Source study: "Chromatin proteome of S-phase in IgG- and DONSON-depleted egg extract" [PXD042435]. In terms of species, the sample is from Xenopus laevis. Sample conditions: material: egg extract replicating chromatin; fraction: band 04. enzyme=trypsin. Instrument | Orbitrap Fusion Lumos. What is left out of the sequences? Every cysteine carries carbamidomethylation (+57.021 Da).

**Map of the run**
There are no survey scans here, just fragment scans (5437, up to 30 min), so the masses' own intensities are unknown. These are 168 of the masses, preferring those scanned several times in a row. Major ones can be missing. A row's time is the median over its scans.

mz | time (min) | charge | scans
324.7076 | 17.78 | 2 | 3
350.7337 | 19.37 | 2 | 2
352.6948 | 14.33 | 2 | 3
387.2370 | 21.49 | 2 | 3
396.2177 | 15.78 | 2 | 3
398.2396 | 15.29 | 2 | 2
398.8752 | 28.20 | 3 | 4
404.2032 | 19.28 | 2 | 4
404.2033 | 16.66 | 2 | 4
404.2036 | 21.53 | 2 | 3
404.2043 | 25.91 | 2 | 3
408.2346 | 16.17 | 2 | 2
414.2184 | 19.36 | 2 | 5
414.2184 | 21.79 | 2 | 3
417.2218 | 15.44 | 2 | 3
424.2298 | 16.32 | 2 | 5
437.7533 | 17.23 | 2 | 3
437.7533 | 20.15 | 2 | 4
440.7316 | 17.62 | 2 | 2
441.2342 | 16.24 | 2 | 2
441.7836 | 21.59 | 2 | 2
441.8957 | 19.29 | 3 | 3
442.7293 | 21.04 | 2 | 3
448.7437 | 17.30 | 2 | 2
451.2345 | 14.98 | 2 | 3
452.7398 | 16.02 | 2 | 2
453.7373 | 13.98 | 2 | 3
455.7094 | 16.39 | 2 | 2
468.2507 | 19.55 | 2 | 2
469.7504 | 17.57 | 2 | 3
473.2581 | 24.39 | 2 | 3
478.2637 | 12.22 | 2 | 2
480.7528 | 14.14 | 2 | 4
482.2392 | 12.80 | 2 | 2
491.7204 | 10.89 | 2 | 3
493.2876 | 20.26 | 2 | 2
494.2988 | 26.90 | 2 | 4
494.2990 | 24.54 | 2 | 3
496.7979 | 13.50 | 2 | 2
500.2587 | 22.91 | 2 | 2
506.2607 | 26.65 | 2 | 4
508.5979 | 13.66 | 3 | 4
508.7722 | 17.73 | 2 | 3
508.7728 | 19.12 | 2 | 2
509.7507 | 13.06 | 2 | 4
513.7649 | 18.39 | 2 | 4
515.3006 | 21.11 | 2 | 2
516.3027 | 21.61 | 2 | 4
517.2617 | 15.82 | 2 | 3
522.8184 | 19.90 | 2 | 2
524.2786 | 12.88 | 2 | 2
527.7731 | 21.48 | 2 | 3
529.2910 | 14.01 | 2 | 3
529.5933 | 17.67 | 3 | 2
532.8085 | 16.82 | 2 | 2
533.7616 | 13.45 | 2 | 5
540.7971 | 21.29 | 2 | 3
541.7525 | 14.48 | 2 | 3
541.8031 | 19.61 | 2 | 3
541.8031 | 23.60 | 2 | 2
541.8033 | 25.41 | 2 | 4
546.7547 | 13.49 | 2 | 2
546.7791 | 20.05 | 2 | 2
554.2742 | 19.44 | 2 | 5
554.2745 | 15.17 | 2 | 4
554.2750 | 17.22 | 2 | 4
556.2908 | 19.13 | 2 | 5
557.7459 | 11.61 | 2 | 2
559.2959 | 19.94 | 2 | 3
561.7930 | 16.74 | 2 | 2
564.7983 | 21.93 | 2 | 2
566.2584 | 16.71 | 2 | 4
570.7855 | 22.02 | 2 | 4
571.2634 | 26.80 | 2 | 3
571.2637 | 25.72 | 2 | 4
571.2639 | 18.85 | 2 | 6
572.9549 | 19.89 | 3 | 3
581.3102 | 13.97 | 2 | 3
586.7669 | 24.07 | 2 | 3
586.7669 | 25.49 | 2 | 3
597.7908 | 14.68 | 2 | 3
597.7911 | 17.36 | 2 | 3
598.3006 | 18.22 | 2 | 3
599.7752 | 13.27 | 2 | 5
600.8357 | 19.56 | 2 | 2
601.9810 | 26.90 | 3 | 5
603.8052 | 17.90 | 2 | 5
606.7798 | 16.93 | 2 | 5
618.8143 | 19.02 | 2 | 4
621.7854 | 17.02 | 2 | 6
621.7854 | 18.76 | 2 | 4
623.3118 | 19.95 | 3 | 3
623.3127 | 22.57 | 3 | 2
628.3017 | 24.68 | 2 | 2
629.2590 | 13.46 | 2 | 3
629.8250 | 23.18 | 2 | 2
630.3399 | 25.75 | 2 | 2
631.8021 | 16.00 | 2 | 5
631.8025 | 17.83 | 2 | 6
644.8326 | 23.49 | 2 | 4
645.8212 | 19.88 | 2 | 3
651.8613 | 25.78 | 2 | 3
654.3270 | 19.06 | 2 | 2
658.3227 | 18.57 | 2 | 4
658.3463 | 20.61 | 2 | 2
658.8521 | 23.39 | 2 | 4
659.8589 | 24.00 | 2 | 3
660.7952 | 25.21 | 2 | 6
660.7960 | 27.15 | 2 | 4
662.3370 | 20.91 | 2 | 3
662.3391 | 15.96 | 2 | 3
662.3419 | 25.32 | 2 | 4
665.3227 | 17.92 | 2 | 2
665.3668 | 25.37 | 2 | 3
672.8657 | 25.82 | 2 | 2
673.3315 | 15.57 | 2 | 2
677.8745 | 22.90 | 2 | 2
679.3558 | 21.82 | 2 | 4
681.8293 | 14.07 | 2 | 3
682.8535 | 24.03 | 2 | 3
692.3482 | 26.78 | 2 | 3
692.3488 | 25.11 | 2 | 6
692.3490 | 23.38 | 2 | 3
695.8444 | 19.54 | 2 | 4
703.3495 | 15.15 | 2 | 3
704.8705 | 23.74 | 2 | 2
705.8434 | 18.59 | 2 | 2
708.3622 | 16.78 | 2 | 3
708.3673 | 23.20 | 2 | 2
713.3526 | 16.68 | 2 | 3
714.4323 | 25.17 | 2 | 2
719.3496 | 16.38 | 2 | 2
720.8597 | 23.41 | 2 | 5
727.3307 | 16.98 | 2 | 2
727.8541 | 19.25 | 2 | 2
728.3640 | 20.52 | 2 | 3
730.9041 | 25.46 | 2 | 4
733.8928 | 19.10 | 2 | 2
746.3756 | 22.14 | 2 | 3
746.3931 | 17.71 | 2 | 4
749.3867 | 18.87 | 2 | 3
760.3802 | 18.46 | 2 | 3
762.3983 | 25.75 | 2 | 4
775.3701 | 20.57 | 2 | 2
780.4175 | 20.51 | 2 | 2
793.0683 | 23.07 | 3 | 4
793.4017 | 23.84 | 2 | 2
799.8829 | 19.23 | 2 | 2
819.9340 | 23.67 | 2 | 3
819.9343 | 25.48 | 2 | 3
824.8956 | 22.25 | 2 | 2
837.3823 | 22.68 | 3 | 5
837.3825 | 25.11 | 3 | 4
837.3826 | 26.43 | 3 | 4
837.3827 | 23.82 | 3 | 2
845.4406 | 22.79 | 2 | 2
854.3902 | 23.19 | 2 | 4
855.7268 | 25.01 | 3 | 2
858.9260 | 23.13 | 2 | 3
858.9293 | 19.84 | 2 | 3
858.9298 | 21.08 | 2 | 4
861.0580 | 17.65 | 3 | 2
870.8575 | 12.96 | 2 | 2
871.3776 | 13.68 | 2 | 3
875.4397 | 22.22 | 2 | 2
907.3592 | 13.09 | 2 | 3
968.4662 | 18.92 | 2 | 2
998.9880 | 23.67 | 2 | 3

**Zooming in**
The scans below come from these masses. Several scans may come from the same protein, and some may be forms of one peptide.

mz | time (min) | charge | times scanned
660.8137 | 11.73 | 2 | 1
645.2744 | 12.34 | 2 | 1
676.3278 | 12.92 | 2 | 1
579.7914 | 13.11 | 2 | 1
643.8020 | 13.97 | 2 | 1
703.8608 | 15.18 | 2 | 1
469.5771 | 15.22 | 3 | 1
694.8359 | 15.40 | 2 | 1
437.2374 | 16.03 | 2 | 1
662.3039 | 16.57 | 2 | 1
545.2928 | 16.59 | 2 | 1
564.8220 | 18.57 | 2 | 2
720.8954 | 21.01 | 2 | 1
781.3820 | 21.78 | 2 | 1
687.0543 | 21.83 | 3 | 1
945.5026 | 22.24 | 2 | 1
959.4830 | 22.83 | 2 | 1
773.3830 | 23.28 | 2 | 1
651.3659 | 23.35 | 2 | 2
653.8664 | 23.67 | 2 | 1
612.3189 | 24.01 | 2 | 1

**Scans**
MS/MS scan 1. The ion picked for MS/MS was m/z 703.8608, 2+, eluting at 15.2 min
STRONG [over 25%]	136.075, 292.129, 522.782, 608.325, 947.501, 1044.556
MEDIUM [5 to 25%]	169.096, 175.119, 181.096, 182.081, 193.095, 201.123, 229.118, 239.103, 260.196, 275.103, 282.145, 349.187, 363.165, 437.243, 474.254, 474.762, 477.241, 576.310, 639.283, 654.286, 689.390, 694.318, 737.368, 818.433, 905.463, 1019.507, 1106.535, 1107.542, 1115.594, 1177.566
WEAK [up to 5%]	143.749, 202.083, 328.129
Peak assignments: 136.075 (imm Y) | 169.096 (internal AP) | 175.119 (y1) | 275.103 (b2-17) | 292.129 (b2) | 363.165 (b3) | 474.254 (y8^2) | 522.782 (y9^2) | 608.325 (y5) | 737.368 (y6) | 947.501 (y8) | 1044.556 (y9) | 1115.594 (y10)
Call: YQAPPIEPAHQR [0.99]
Probably mixed in: EVASNSELVQSSR, charge 2, m/z 703.35; its peaks: 229.118 (b2) | 477.241 (y4) | 576.310 (y5) | 689.390 (y6) | 818.433 (y7) | 905.463 (y8) | 1019.507 (y9) | 1106.535 (y10)

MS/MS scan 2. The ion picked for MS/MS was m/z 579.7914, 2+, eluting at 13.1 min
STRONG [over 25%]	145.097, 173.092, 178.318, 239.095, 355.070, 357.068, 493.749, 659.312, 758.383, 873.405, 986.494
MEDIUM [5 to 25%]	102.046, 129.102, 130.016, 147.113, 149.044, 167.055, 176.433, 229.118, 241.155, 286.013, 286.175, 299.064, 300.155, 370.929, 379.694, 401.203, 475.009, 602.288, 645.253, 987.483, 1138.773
Peak assignments: 129.102 (y1-18) | 145.097 (a2) | 147.113 (y1) | 173.092 (b2) | 229.118 (internal LD) | 286.175 (b3) | 300.155 (internal ALD) | 379.694 (y8^2) | 401.203 (b4) | 493.749 (y10^2) | 602.288 (y6) | 659.312 (y7) | 758.383 (y8) | 873.405 (y9) | 986.494 (y10)
Call: TALDVGSHSGSK [0.99]

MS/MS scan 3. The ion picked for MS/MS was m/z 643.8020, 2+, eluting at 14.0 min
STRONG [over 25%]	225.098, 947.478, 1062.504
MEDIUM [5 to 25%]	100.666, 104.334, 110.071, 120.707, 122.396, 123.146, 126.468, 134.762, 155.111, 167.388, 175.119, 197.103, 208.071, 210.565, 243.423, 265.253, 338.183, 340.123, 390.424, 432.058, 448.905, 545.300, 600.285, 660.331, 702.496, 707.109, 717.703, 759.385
Peak assignments: 110.071 (imm H) | 175.119 (y1) | 197.103 (a2) | 225.098 (b2) | 340.123 (b3) | 545.300 (y4) | 600.285 (y10^2) | 660.331 (y5) | 947.478 (y8) | 1062.504 (y9)
Call: SHDSTVDQLER [0.99]

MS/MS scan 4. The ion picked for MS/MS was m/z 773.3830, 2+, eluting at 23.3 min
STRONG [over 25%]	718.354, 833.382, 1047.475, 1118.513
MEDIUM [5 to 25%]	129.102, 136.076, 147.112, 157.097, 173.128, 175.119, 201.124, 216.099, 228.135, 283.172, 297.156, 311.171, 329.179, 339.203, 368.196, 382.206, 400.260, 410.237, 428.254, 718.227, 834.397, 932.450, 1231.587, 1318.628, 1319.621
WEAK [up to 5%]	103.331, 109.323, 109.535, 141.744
Peak assignments: 129.102 (a2) | 157.097 (b2) | 173.128 (internal SL-28) | 175.119 (y1) | 201.124 (internal SL) | 216.099 (internal GAS) | 228.135 (b3) | 297.156 (b4-18) | 329.179 (internal GASL) | 410.237 (b5-18) | 428.254 (b5) | 718.354 (y6) | 833.382 (y7) | 932.450 (y8) | 1047.475 (y9) | 1118.513 (y10) | 1231.587 (y11) | 1318.628 (y12) | 1319.621 (y12 M+1)
Call: VGASLADVDPMSLDR [0.99]

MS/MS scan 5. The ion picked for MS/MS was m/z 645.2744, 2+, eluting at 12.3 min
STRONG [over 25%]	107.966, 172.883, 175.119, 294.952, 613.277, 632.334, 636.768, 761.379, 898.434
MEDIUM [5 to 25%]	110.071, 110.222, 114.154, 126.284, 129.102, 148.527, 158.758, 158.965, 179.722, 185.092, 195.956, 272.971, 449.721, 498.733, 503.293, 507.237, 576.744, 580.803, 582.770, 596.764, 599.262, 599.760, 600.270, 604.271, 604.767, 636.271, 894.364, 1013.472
Peak assignments: 110.071 (imm H) | 175.119 (y1) | 449.721 (y7^2) | 503.293 (y4) | 507.237 (y8^2) | 613.277 (parent-64^2) | 632.334 (y5) | 636.271 (parent-18^2) | 636.768 (parent-17^2) | 761.379 (y6) | 898.434 (y7) | 1013.472 (y8)
Call: M[Oxidation]EDHEENTLR [0.99]

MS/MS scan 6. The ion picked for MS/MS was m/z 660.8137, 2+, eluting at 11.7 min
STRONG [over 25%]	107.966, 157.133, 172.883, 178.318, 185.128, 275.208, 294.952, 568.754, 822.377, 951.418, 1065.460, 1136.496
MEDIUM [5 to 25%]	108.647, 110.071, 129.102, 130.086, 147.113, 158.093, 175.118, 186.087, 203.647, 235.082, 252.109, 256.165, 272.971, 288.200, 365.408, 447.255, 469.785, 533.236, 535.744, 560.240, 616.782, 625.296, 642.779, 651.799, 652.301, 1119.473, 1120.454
Peak assignments: 129.102 (y1-18) | 130.086 (y1-17) | 147.113 (y1) | 157.133 (a2) | 158.093 (internal AN-28) | 185.128 (b2) | 186.087 (internal AN) | 256.165 (b3) | 275.208 (y2) | 447.255 (y4) | 533.236 (y9^2) | 560.240 (y10-17^2) | 568.754 (y10^2) | 616.782 (y11-17^2) | 625.296 (y11^2) | 652.301 (parent-17^2) | 822.377 (y7) | 951.418 (y8) | 1065.460 (y9) | 1119.473 (y10-17) | 1136.496 (y10)
Call: ALANECSQGDKK [0.99]

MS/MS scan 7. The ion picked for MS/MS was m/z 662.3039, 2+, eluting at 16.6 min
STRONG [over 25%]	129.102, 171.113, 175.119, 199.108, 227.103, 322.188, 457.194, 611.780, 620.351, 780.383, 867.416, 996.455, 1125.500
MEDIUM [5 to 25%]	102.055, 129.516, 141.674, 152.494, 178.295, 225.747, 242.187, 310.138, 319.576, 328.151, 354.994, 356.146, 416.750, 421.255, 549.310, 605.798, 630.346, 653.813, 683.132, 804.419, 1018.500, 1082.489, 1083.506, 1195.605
Peak assignments: 102.055 (imm E) | 171.113 (a2) | 175.119 (y1) | 199.108 (b2) | 227.103 (internal PE) | 310.138 (b3-18) | 322.188 (y2) | 328.151 (b3) | 356.146 (internal PEE) | 421.255 (y3) | 457.194 (b4) | 549.310 (y4) | 611.780 (y10^2) | 620.351 (y5) | 780.383 (y6) | 867.416 (y7) | 996.455 (y8) | 1125.500 (y9)
Call: TPEESCAQVFR [0.99]

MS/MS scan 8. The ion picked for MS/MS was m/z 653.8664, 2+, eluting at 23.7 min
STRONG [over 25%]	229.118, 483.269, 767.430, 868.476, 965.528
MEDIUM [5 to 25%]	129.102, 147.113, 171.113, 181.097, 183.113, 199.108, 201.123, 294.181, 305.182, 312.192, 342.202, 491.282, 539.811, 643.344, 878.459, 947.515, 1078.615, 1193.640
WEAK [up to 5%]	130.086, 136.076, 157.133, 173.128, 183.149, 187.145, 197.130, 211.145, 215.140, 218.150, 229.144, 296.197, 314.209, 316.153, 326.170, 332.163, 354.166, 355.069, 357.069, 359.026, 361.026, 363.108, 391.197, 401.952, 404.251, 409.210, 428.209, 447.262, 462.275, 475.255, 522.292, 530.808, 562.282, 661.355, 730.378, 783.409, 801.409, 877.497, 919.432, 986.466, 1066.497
Peak assignments: 129.102 (y1-18) | 130.086 (y1-17) | 136.076 (imm Y) | 147.113 (y1) | 171.113 (internal PT-28) | 181.097 (internal PT-18) | 183.149 (internal LP-28) | 187.145 (internal TL-28) | 197.130 (internal TL-18) | 199.108 (internal PT) | 201.123 (a2) | 211.145 (internal LP) | 215.140 (internal TL) | 218.150 (y2) | 229.118 (b2) | 294.181 (internal LPT-18) | 305.182 (y3) | 312.192 (internal LPT) | 314.209 (a3) | 326.170 (internal DLP) | 342.202 (b3) | 404.251 (y4) | 475.255 (internal PTLY) | 483.269 (y9^2) | 491.282 (y5) | 522.292 (b5-18) | 530.808 (y10-18^2) | 539.811 (y10^2) | 661.355 (internal PTLYSV) | 767.430 (y7) | 868.476 (y8) | 947.515 (y9-18) | 965.528 (y9) | 1078.615 (y10) | 1193.640 (y11)
Call: LDLPTLYSVSAK [0.99]

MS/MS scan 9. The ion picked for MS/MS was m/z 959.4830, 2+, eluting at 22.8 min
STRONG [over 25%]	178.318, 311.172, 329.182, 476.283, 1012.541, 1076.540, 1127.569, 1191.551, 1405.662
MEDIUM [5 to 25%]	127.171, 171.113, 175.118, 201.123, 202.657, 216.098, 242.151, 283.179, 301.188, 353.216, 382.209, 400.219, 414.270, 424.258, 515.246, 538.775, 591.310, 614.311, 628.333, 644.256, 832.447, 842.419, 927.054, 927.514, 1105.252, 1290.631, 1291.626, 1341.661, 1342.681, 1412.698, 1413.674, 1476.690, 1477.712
Peak assignments: 171.113 (b2) | 175.118 (y1) | 201.123 (internal SL) | 216.098 (internal GAS) | 242.151 (b3) | 301.188 (a4) | 311.172 (b4-18) | 329.182 (b4) | 424.258 (b5-18) | 476.283 (y4) | 538.775 (y9^2) | 591.310 (y5) | 628.333 (b7) | 832.447 (y7) | 842.419 (b9) | 1012.541 (y9-64) | 1076.540 (y9) | 1127.569 (y10-64) | 1191.551 (y10) | 1290.631 (y11) | 1291.626 (y11 M+1) | 1341.661 (y12-64) | 1405.662 (y12) | 1412.698 (y13-64) | 1476.690 (y13)
Call: IGASLADVDPM[Oxidation]QIDTTVR [0.99]

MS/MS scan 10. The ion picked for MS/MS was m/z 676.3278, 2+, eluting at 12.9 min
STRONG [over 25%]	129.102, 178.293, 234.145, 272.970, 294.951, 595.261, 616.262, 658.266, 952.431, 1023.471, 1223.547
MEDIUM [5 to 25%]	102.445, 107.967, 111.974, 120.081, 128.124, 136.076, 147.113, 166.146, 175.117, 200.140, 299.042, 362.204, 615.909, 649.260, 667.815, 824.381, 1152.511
Peak assignments: 120.081 (imm F) | 129.102 (y1-18) | 147.113 (y1) | 200.140 (b2) | 234.145 (y2) | 362.204 (y3) | 667.815 (parent-17^2) | 824.381 (y7) | 952.431 (y9) | 1023.471 (y10) | 1152.511 (y11) | 1223.547 (y12)
Call: KAEAGAEEGFQSK [0.99]

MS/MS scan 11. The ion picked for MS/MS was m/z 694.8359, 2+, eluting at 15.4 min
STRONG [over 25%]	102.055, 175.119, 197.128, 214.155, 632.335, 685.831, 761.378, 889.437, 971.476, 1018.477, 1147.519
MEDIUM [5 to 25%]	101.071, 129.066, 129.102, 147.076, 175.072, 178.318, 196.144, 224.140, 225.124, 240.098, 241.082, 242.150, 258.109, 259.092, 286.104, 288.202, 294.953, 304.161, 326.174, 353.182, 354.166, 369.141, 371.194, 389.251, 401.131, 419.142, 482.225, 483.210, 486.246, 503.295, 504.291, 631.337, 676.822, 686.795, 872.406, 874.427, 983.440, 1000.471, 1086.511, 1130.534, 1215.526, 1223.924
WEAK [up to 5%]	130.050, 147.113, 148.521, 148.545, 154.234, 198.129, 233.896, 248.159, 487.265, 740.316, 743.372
Peak assignments: 101.071 (a1) | 102.055 (imm E) | 175.119 (y1) | 214.155 (a2) | 224.140 (b2-18) | 225.124 (b2-17) | 240.098 (internal EQ-18) | 241.082 (internal EE-18) | 242.150 (b2) | 258.109 (internal EQ) | 259.092 (internal EE) | 288.202 (y2) | 353.182 (b3-18) | 354.166 (b3-17) | 371.194 (b3) | 389.251 (y3) | 482.225 (b4-18) | 483.210 (b4-17) | 503.295 (y4) | 632.335 (y5) | 685.831 (parent-18^2) | 740.316 (b6-17) | 743.372 (y6-18) | 761.378 (y6) | 872.406 (y7-17) | 889.437 (y7) | 1000.471 (y8-18) | 1018.477 (y8) | 1147.519 (y9)
Call: QLEEQEENTLR [0.99]

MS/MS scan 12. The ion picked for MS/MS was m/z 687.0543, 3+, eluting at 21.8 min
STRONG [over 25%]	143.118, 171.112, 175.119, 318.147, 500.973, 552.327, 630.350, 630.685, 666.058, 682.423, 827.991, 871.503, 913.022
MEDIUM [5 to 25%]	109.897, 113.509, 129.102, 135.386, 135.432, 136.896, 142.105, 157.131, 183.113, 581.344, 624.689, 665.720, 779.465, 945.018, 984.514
Peak assignments: 143.118 (a2) | 171.112 (b2) | 175.119 (y1) | 318.147 (b3) | 630.350 (y17^3) | 630.685 (y17^3 M+1) | 665.720 (parent-64^3) | 682.423 (y12^2) | 779.465 (y14^2) | 827.991 (y15^2) | 871.503 (y16^2) | 913.022 (y17-64^2) | 945.018 (y17^2)
Call: AVM[Oxidation]SPGHALSPVIRPLLER [0.90]

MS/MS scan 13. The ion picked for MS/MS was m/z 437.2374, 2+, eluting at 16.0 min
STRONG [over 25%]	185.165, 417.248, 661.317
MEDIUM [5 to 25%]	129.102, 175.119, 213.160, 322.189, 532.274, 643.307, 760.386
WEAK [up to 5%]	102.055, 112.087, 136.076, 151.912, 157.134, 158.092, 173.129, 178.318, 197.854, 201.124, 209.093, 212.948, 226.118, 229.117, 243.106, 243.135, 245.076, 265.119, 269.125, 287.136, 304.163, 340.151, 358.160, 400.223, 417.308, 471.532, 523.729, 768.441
Peak assignments: 102.055 (imm E) | 112.087 (imm R-17) | 158.092 (y1-17) | 175.119 (y1) | 185.165 (a2) | 213.160 (b2) | 243.135 (internal LE) | 245.076 (internal ED) | 287.136 (y2-17) | 304.163 (y2) | 340.151 (internal EDL-18) | 358.160 (internal EDL) | 400.223 (y3-17) | 417.248 (y3) | 532.274 (y4) | 643.307 (y5-18) | 661.317 (y5) | 760.386 (y6)
Call: LVEDLER [0.90]; or IVEDEIR [0.10]
The evidence is split between these peptides.

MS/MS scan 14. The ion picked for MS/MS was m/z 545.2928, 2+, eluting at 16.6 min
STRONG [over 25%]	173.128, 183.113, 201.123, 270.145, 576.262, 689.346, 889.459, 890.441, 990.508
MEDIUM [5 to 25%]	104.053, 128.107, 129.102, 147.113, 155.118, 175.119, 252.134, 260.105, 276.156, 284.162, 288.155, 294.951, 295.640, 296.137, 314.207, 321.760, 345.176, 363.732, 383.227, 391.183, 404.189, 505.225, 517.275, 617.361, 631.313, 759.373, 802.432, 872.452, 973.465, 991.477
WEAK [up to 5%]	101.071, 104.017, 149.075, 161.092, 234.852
Peak assignments: 129.102 (y1-18) | 147.113 (y1) | 173.128 (a2) | 183.113 (b2-18) | 201.123 (b2) | 270.145 (b3-18) | 276.156 (y2) | 288.155 (b3) | 314.207 (internal SLL) | 345.176 (y6^2) | 383.227 (b4-18) | 391.183 (y3) | 505.225 (y4) | 576.262 (y5) | 689.346 (y6) | 802.432 (y7) | 889.459 (y8) | 990.508 (y9)
Call: VTSLLANDEK [0.99]

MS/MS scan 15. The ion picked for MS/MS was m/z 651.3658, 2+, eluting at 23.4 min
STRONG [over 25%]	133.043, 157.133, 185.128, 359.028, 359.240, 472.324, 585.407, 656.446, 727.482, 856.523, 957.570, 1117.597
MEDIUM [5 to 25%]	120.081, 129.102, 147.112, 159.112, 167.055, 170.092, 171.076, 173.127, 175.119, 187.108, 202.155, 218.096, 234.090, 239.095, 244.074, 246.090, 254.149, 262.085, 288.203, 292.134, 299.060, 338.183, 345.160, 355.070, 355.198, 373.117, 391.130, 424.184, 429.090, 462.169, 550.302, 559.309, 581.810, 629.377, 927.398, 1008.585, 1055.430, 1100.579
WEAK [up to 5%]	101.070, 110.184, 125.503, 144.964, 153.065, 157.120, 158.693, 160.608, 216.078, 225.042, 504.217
Peak assignments: 133.043 (imm C(cam)) | 157.133 (a2) | 175.119 (y1) | 185.128 (b2) | 234.090 (internal CT-28) | 244.074 (internal CT-18) | 262.085 (internal CT) | 288.203 (y2) | 345.160 (b3) | 359.240 (y3) | 373.117 (internal CTE-18) | 391.130 (internal CTE) | 462.169 (internal CTEA) | 472.324 (y4) | 550.302 (y10-18^2) | 559.309 (y10^2) | 585.407 (y5) | 656.446 (y6) | 727.482 (y7) | 856.523 (y8) | 957.570 (y9) | 1100.579 (y10-17) | 1117.597 (y10)
Call: ALCTEAALIALR [0.99]

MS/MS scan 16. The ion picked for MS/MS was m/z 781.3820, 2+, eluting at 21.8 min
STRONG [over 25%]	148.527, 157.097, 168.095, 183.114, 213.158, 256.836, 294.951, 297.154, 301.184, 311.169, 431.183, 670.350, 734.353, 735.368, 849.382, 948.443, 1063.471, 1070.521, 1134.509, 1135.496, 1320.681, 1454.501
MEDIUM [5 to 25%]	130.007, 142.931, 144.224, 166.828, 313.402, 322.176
Relative to scan 4, this peptide measures about 16.00 Da heavier. The peaks in common include scan 4's b2. Moved by the same mass: that scan's y6 to 734.353, y7 to 849.382, y8 to 948.443, y9 to 1063.471, y10 to 1134.509.
Peak assignments: 157.097 (b2) | 297.154 (b4-18) | 670.350 (y6-64) | 734.353 (y6) | 849.382 (y7) | 948.443 (y8) | 1063.471 (y9) | 1134.509 (y10)
Call: VGASLADVDPM[Oxidation]SLDR [0.90]

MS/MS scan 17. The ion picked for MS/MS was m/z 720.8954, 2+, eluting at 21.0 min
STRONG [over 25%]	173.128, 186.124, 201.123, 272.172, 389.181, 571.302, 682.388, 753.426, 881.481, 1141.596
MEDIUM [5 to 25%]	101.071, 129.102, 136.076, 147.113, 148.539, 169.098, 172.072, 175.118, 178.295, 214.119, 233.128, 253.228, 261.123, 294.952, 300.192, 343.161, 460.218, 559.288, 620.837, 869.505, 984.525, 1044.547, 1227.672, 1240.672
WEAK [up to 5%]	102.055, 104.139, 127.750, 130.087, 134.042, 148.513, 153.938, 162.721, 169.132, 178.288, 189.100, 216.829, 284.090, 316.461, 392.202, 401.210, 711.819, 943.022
Peak assignments: 101.071 (imm Q) | 102.055 (imm E) | 136.076 (imm Y) | 169.098 (internal AP) | 173.128 (a2) | 175.118 (y1) | 201.123 (b2) | 233.128 (internal PY-28) | 261.123 (internal PY) | 272.172 (y2) | 300.192 (b3) | 389.181 (internal PYQ) | 401.210 (y3) | 460.218 (internal PYQA) | 571.302 (y10^2) | 620.837 (y11^2) | 682.388 (y6) | 753.426 (y7) | 881.481 (y8) | 1044.547 (y9) | 1141.596 (y10) | 1240.672 (y11)
Call: TVVPYQAPLAEPR [0.99]

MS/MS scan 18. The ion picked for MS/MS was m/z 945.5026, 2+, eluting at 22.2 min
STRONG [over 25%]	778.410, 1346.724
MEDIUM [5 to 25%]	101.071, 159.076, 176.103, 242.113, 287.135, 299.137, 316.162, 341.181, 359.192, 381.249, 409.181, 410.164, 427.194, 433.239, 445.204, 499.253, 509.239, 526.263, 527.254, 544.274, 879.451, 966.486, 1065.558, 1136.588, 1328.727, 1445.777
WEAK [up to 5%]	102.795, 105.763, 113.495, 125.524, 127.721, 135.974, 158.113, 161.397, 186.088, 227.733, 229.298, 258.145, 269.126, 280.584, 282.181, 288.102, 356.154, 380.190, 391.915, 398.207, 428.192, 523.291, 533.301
Peak assignments: 101.071 (imm Q) | 159.076 (b2) | 186.088 (internal GQ) | 258.145 (internal SAV) | 269.126 (b3-18) | 282.181 (internal PLA) | 287.135 (b3) | 356.154 (b4-18) | 359.192 (internal AVST) | 381.249 (internal AVPL) | 427.194 (b5-18) | 445.204 (b5) | 523.291 (y4) | 526.263 (b6-18) | 527.254 (b6-17) | 544.274 (b6) | 778.410 (y7) | 879.451 (y8) | 966.486 (y9) | 1065.558 (y10) | 1136.588 (y11) | 1328.727 (y13-18) | 1346.724 (y13) | 1445.777 (y14)
Call: TGQSAVPLAVSTPSATQFK [0.99]

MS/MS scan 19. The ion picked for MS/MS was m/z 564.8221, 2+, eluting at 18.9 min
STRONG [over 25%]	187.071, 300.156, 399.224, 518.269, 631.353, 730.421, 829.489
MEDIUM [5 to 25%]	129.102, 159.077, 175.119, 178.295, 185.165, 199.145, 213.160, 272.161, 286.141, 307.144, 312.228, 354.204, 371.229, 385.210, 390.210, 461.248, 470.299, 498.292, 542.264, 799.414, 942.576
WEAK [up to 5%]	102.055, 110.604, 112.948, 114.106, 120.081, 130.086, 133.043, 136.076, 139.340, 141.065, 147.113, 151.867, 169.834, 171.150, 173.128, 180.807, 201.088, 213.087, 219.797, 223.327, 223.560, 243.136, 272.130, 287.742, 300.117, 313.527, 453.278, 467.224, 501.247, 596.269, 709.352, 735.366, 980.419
Peak assignments: 102.055 (imm E) | 159.077 (a2) | 171.150 (internal VV-28) | 175.119 (y1) | 185.165 (internal IV-28) | 187.071 (b2) | 199.145 (internal VV) | 213.160 (internal IV) | 243.136 (internal EI) | 272.161 (a3) | 300.156 (b3) | 312.228 (internal IVV) | 371.229 (a4) | 390.210 (y3) | 399.224 (b4) | 461.248 (y4) | 470.299 (a5) | 498.292 (b5) | 501.247 (y5-17) | 518.269 (y5) | 631.353 (y6) | 730.421 (y7) | 829.489 (y8) | 942.576 (y9)
Call: GEIVVIGATNR [0.99]

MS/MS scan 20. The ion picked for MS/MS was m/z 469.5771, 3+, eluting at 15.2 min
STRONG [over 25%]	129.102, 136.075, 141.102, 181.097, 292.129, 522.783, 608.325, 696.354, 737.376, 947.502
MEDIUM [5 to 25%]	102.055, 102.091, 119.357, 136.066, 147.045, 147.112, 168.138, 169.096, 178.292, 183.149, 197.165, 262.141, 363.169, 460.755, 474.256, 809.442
Same neutral mass as scan 1, in a different charge state and at about the same time. The peaks in common include that scan's b2, b3, y5, y6, y8, y8^2 and y9^2.
Peak assignments: 102.055 (imm E) | 136.075 (imm Y) | 141.102 (internal AP-28) | 169.096 (internal AP) | 292.129 (b2) | 363.169 (b3) | 474.256 (y8^2) | 522.783 (y9^2) | 608.325 (y5) | 737.376 (y6) | 947.502 (y8)
Call: YQAPPIEPAHQR [0.90]

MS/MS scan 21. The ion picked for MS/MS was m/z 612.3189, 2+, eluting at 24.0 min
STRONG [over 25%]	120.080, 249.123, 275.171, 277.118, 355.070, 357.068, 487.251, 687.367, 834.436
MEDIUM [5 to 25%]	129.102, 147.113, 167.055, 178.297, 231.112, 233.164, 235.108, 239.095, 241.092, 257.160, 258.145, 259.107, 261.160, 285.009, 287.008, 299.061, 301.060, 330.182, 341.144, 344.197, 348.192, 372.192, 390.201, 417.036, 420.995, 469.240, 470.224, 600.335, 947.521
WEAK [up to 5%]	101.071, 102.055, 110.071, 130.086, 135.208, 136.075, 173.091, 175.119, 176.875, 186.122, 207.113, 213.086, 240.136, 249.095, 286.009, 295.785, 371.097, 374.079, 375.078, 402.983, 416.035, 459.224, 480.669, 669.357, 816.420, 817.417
Peak assignments: 101.071 (imm Q) | 102.055 (a1) | 120.080 (imm F) | 129.102 (y1-18) | 130.086 (y1-17) | 147.113 (y1) | 207.113 (internal FS-28) | 213.086 (internal PD) | 233.164 (internal FL-28) | 235.108 (internal FS) | 249.123 (a2) | 257.160 (y2-18) | 258.145 (y2-17) | 259.107 (b2-18) | 261.160 (internal FL) | 275.171 (y2) | 277.118 (b2) | 330.182 (internal LFS-18) | 341.144 (internal PDQ) | 348.192 (internal LFS) | 372.192 (b3-18) | 390.201 (b3) | 469.240 (y4-18) | 470.224 (y4-17) | 487.251 (y4) | 600.335 (y5) | 669.357 (y6-18) | 687.367 (y6) | 834.436 (b7) | 947.521 (y8)
Call: EFLFSLPDQK [0.99]

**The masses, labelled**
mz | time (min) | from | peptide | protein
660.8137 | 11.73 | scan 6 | ALANECSQGDKK | atad2b.S
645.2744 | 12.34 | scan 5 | M[Oxidation]EDHEENTLR | atad2b.S
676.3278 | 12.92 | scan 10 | KAEAGAEEGFQSK | a variant or close relative of atad2b.S
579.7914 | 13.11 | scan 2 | TALDVGSHSGSK | a variant or close relative of atad2b.S
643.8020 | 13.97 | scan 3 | SHDSTVDQLER | atad2b.S
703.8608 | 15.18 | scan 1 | YQAPPIEPAHQR | atad2b.S
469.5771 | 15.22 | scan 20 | YQAPPIEPAHQR | atad2b.S
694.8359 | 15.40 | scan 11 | QLEEQEENTLR | atad2.S
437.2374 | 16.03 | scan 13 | LVEDLER | atad2b.S
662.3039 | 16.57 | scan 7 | TPEESCAQVFR | atad2b.S
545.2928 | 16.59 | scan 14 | VTSLLANDEK | a variant or close relative of atad2b.S
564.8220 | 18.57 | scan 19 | GEIVVIGATNR | atad2b.S
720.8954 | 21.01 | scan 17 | TVVPYQAPLAEPR | atad2.S
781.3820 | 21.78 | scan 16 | VGASLADVDPM[Oxidation]SLDR | atad2b.S
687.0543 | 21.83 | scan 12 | AVM[Oxidation]SPGHALSPVIRPLLER | atad2b.S
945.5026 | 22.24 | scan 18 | TGQSAVPLAVSTPSATQFK | atad2.S
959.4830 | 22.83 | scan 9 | IGASLADVDPM[Oxidation]QIDTTVR | atad2.S
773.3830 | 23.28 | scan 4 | VGASLADVDPMSLDR | atad2b.S
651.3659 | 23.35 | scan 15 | ALCTEAALIALR | atad2b.S
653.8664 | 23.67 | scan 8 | LDLPTLYSVSAK | atad2b.S
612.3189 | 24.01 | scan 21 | EFLFSLPDQK | atad2b.S

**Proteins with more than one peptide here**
- Scans 1, 2, 3, 4, 5, 6, 7, 8, 10, 12, 13, 14, 15, 16, 19, 20 and 21: 15 peptides of ATPase family AAA domain-containing protein 2B isoform X1 (atad2b.S, A0A8J1KW60) or of its close relatives.
- Scans 9, 11, 17 and 18: 4 peptides of ATPase family AAA domain-containing protein 2 (atad2.S, A0A8J1L5R7). These scans cover residues 289-301, 395-412, 963-973 and 1129-1147 of its 1349 residues.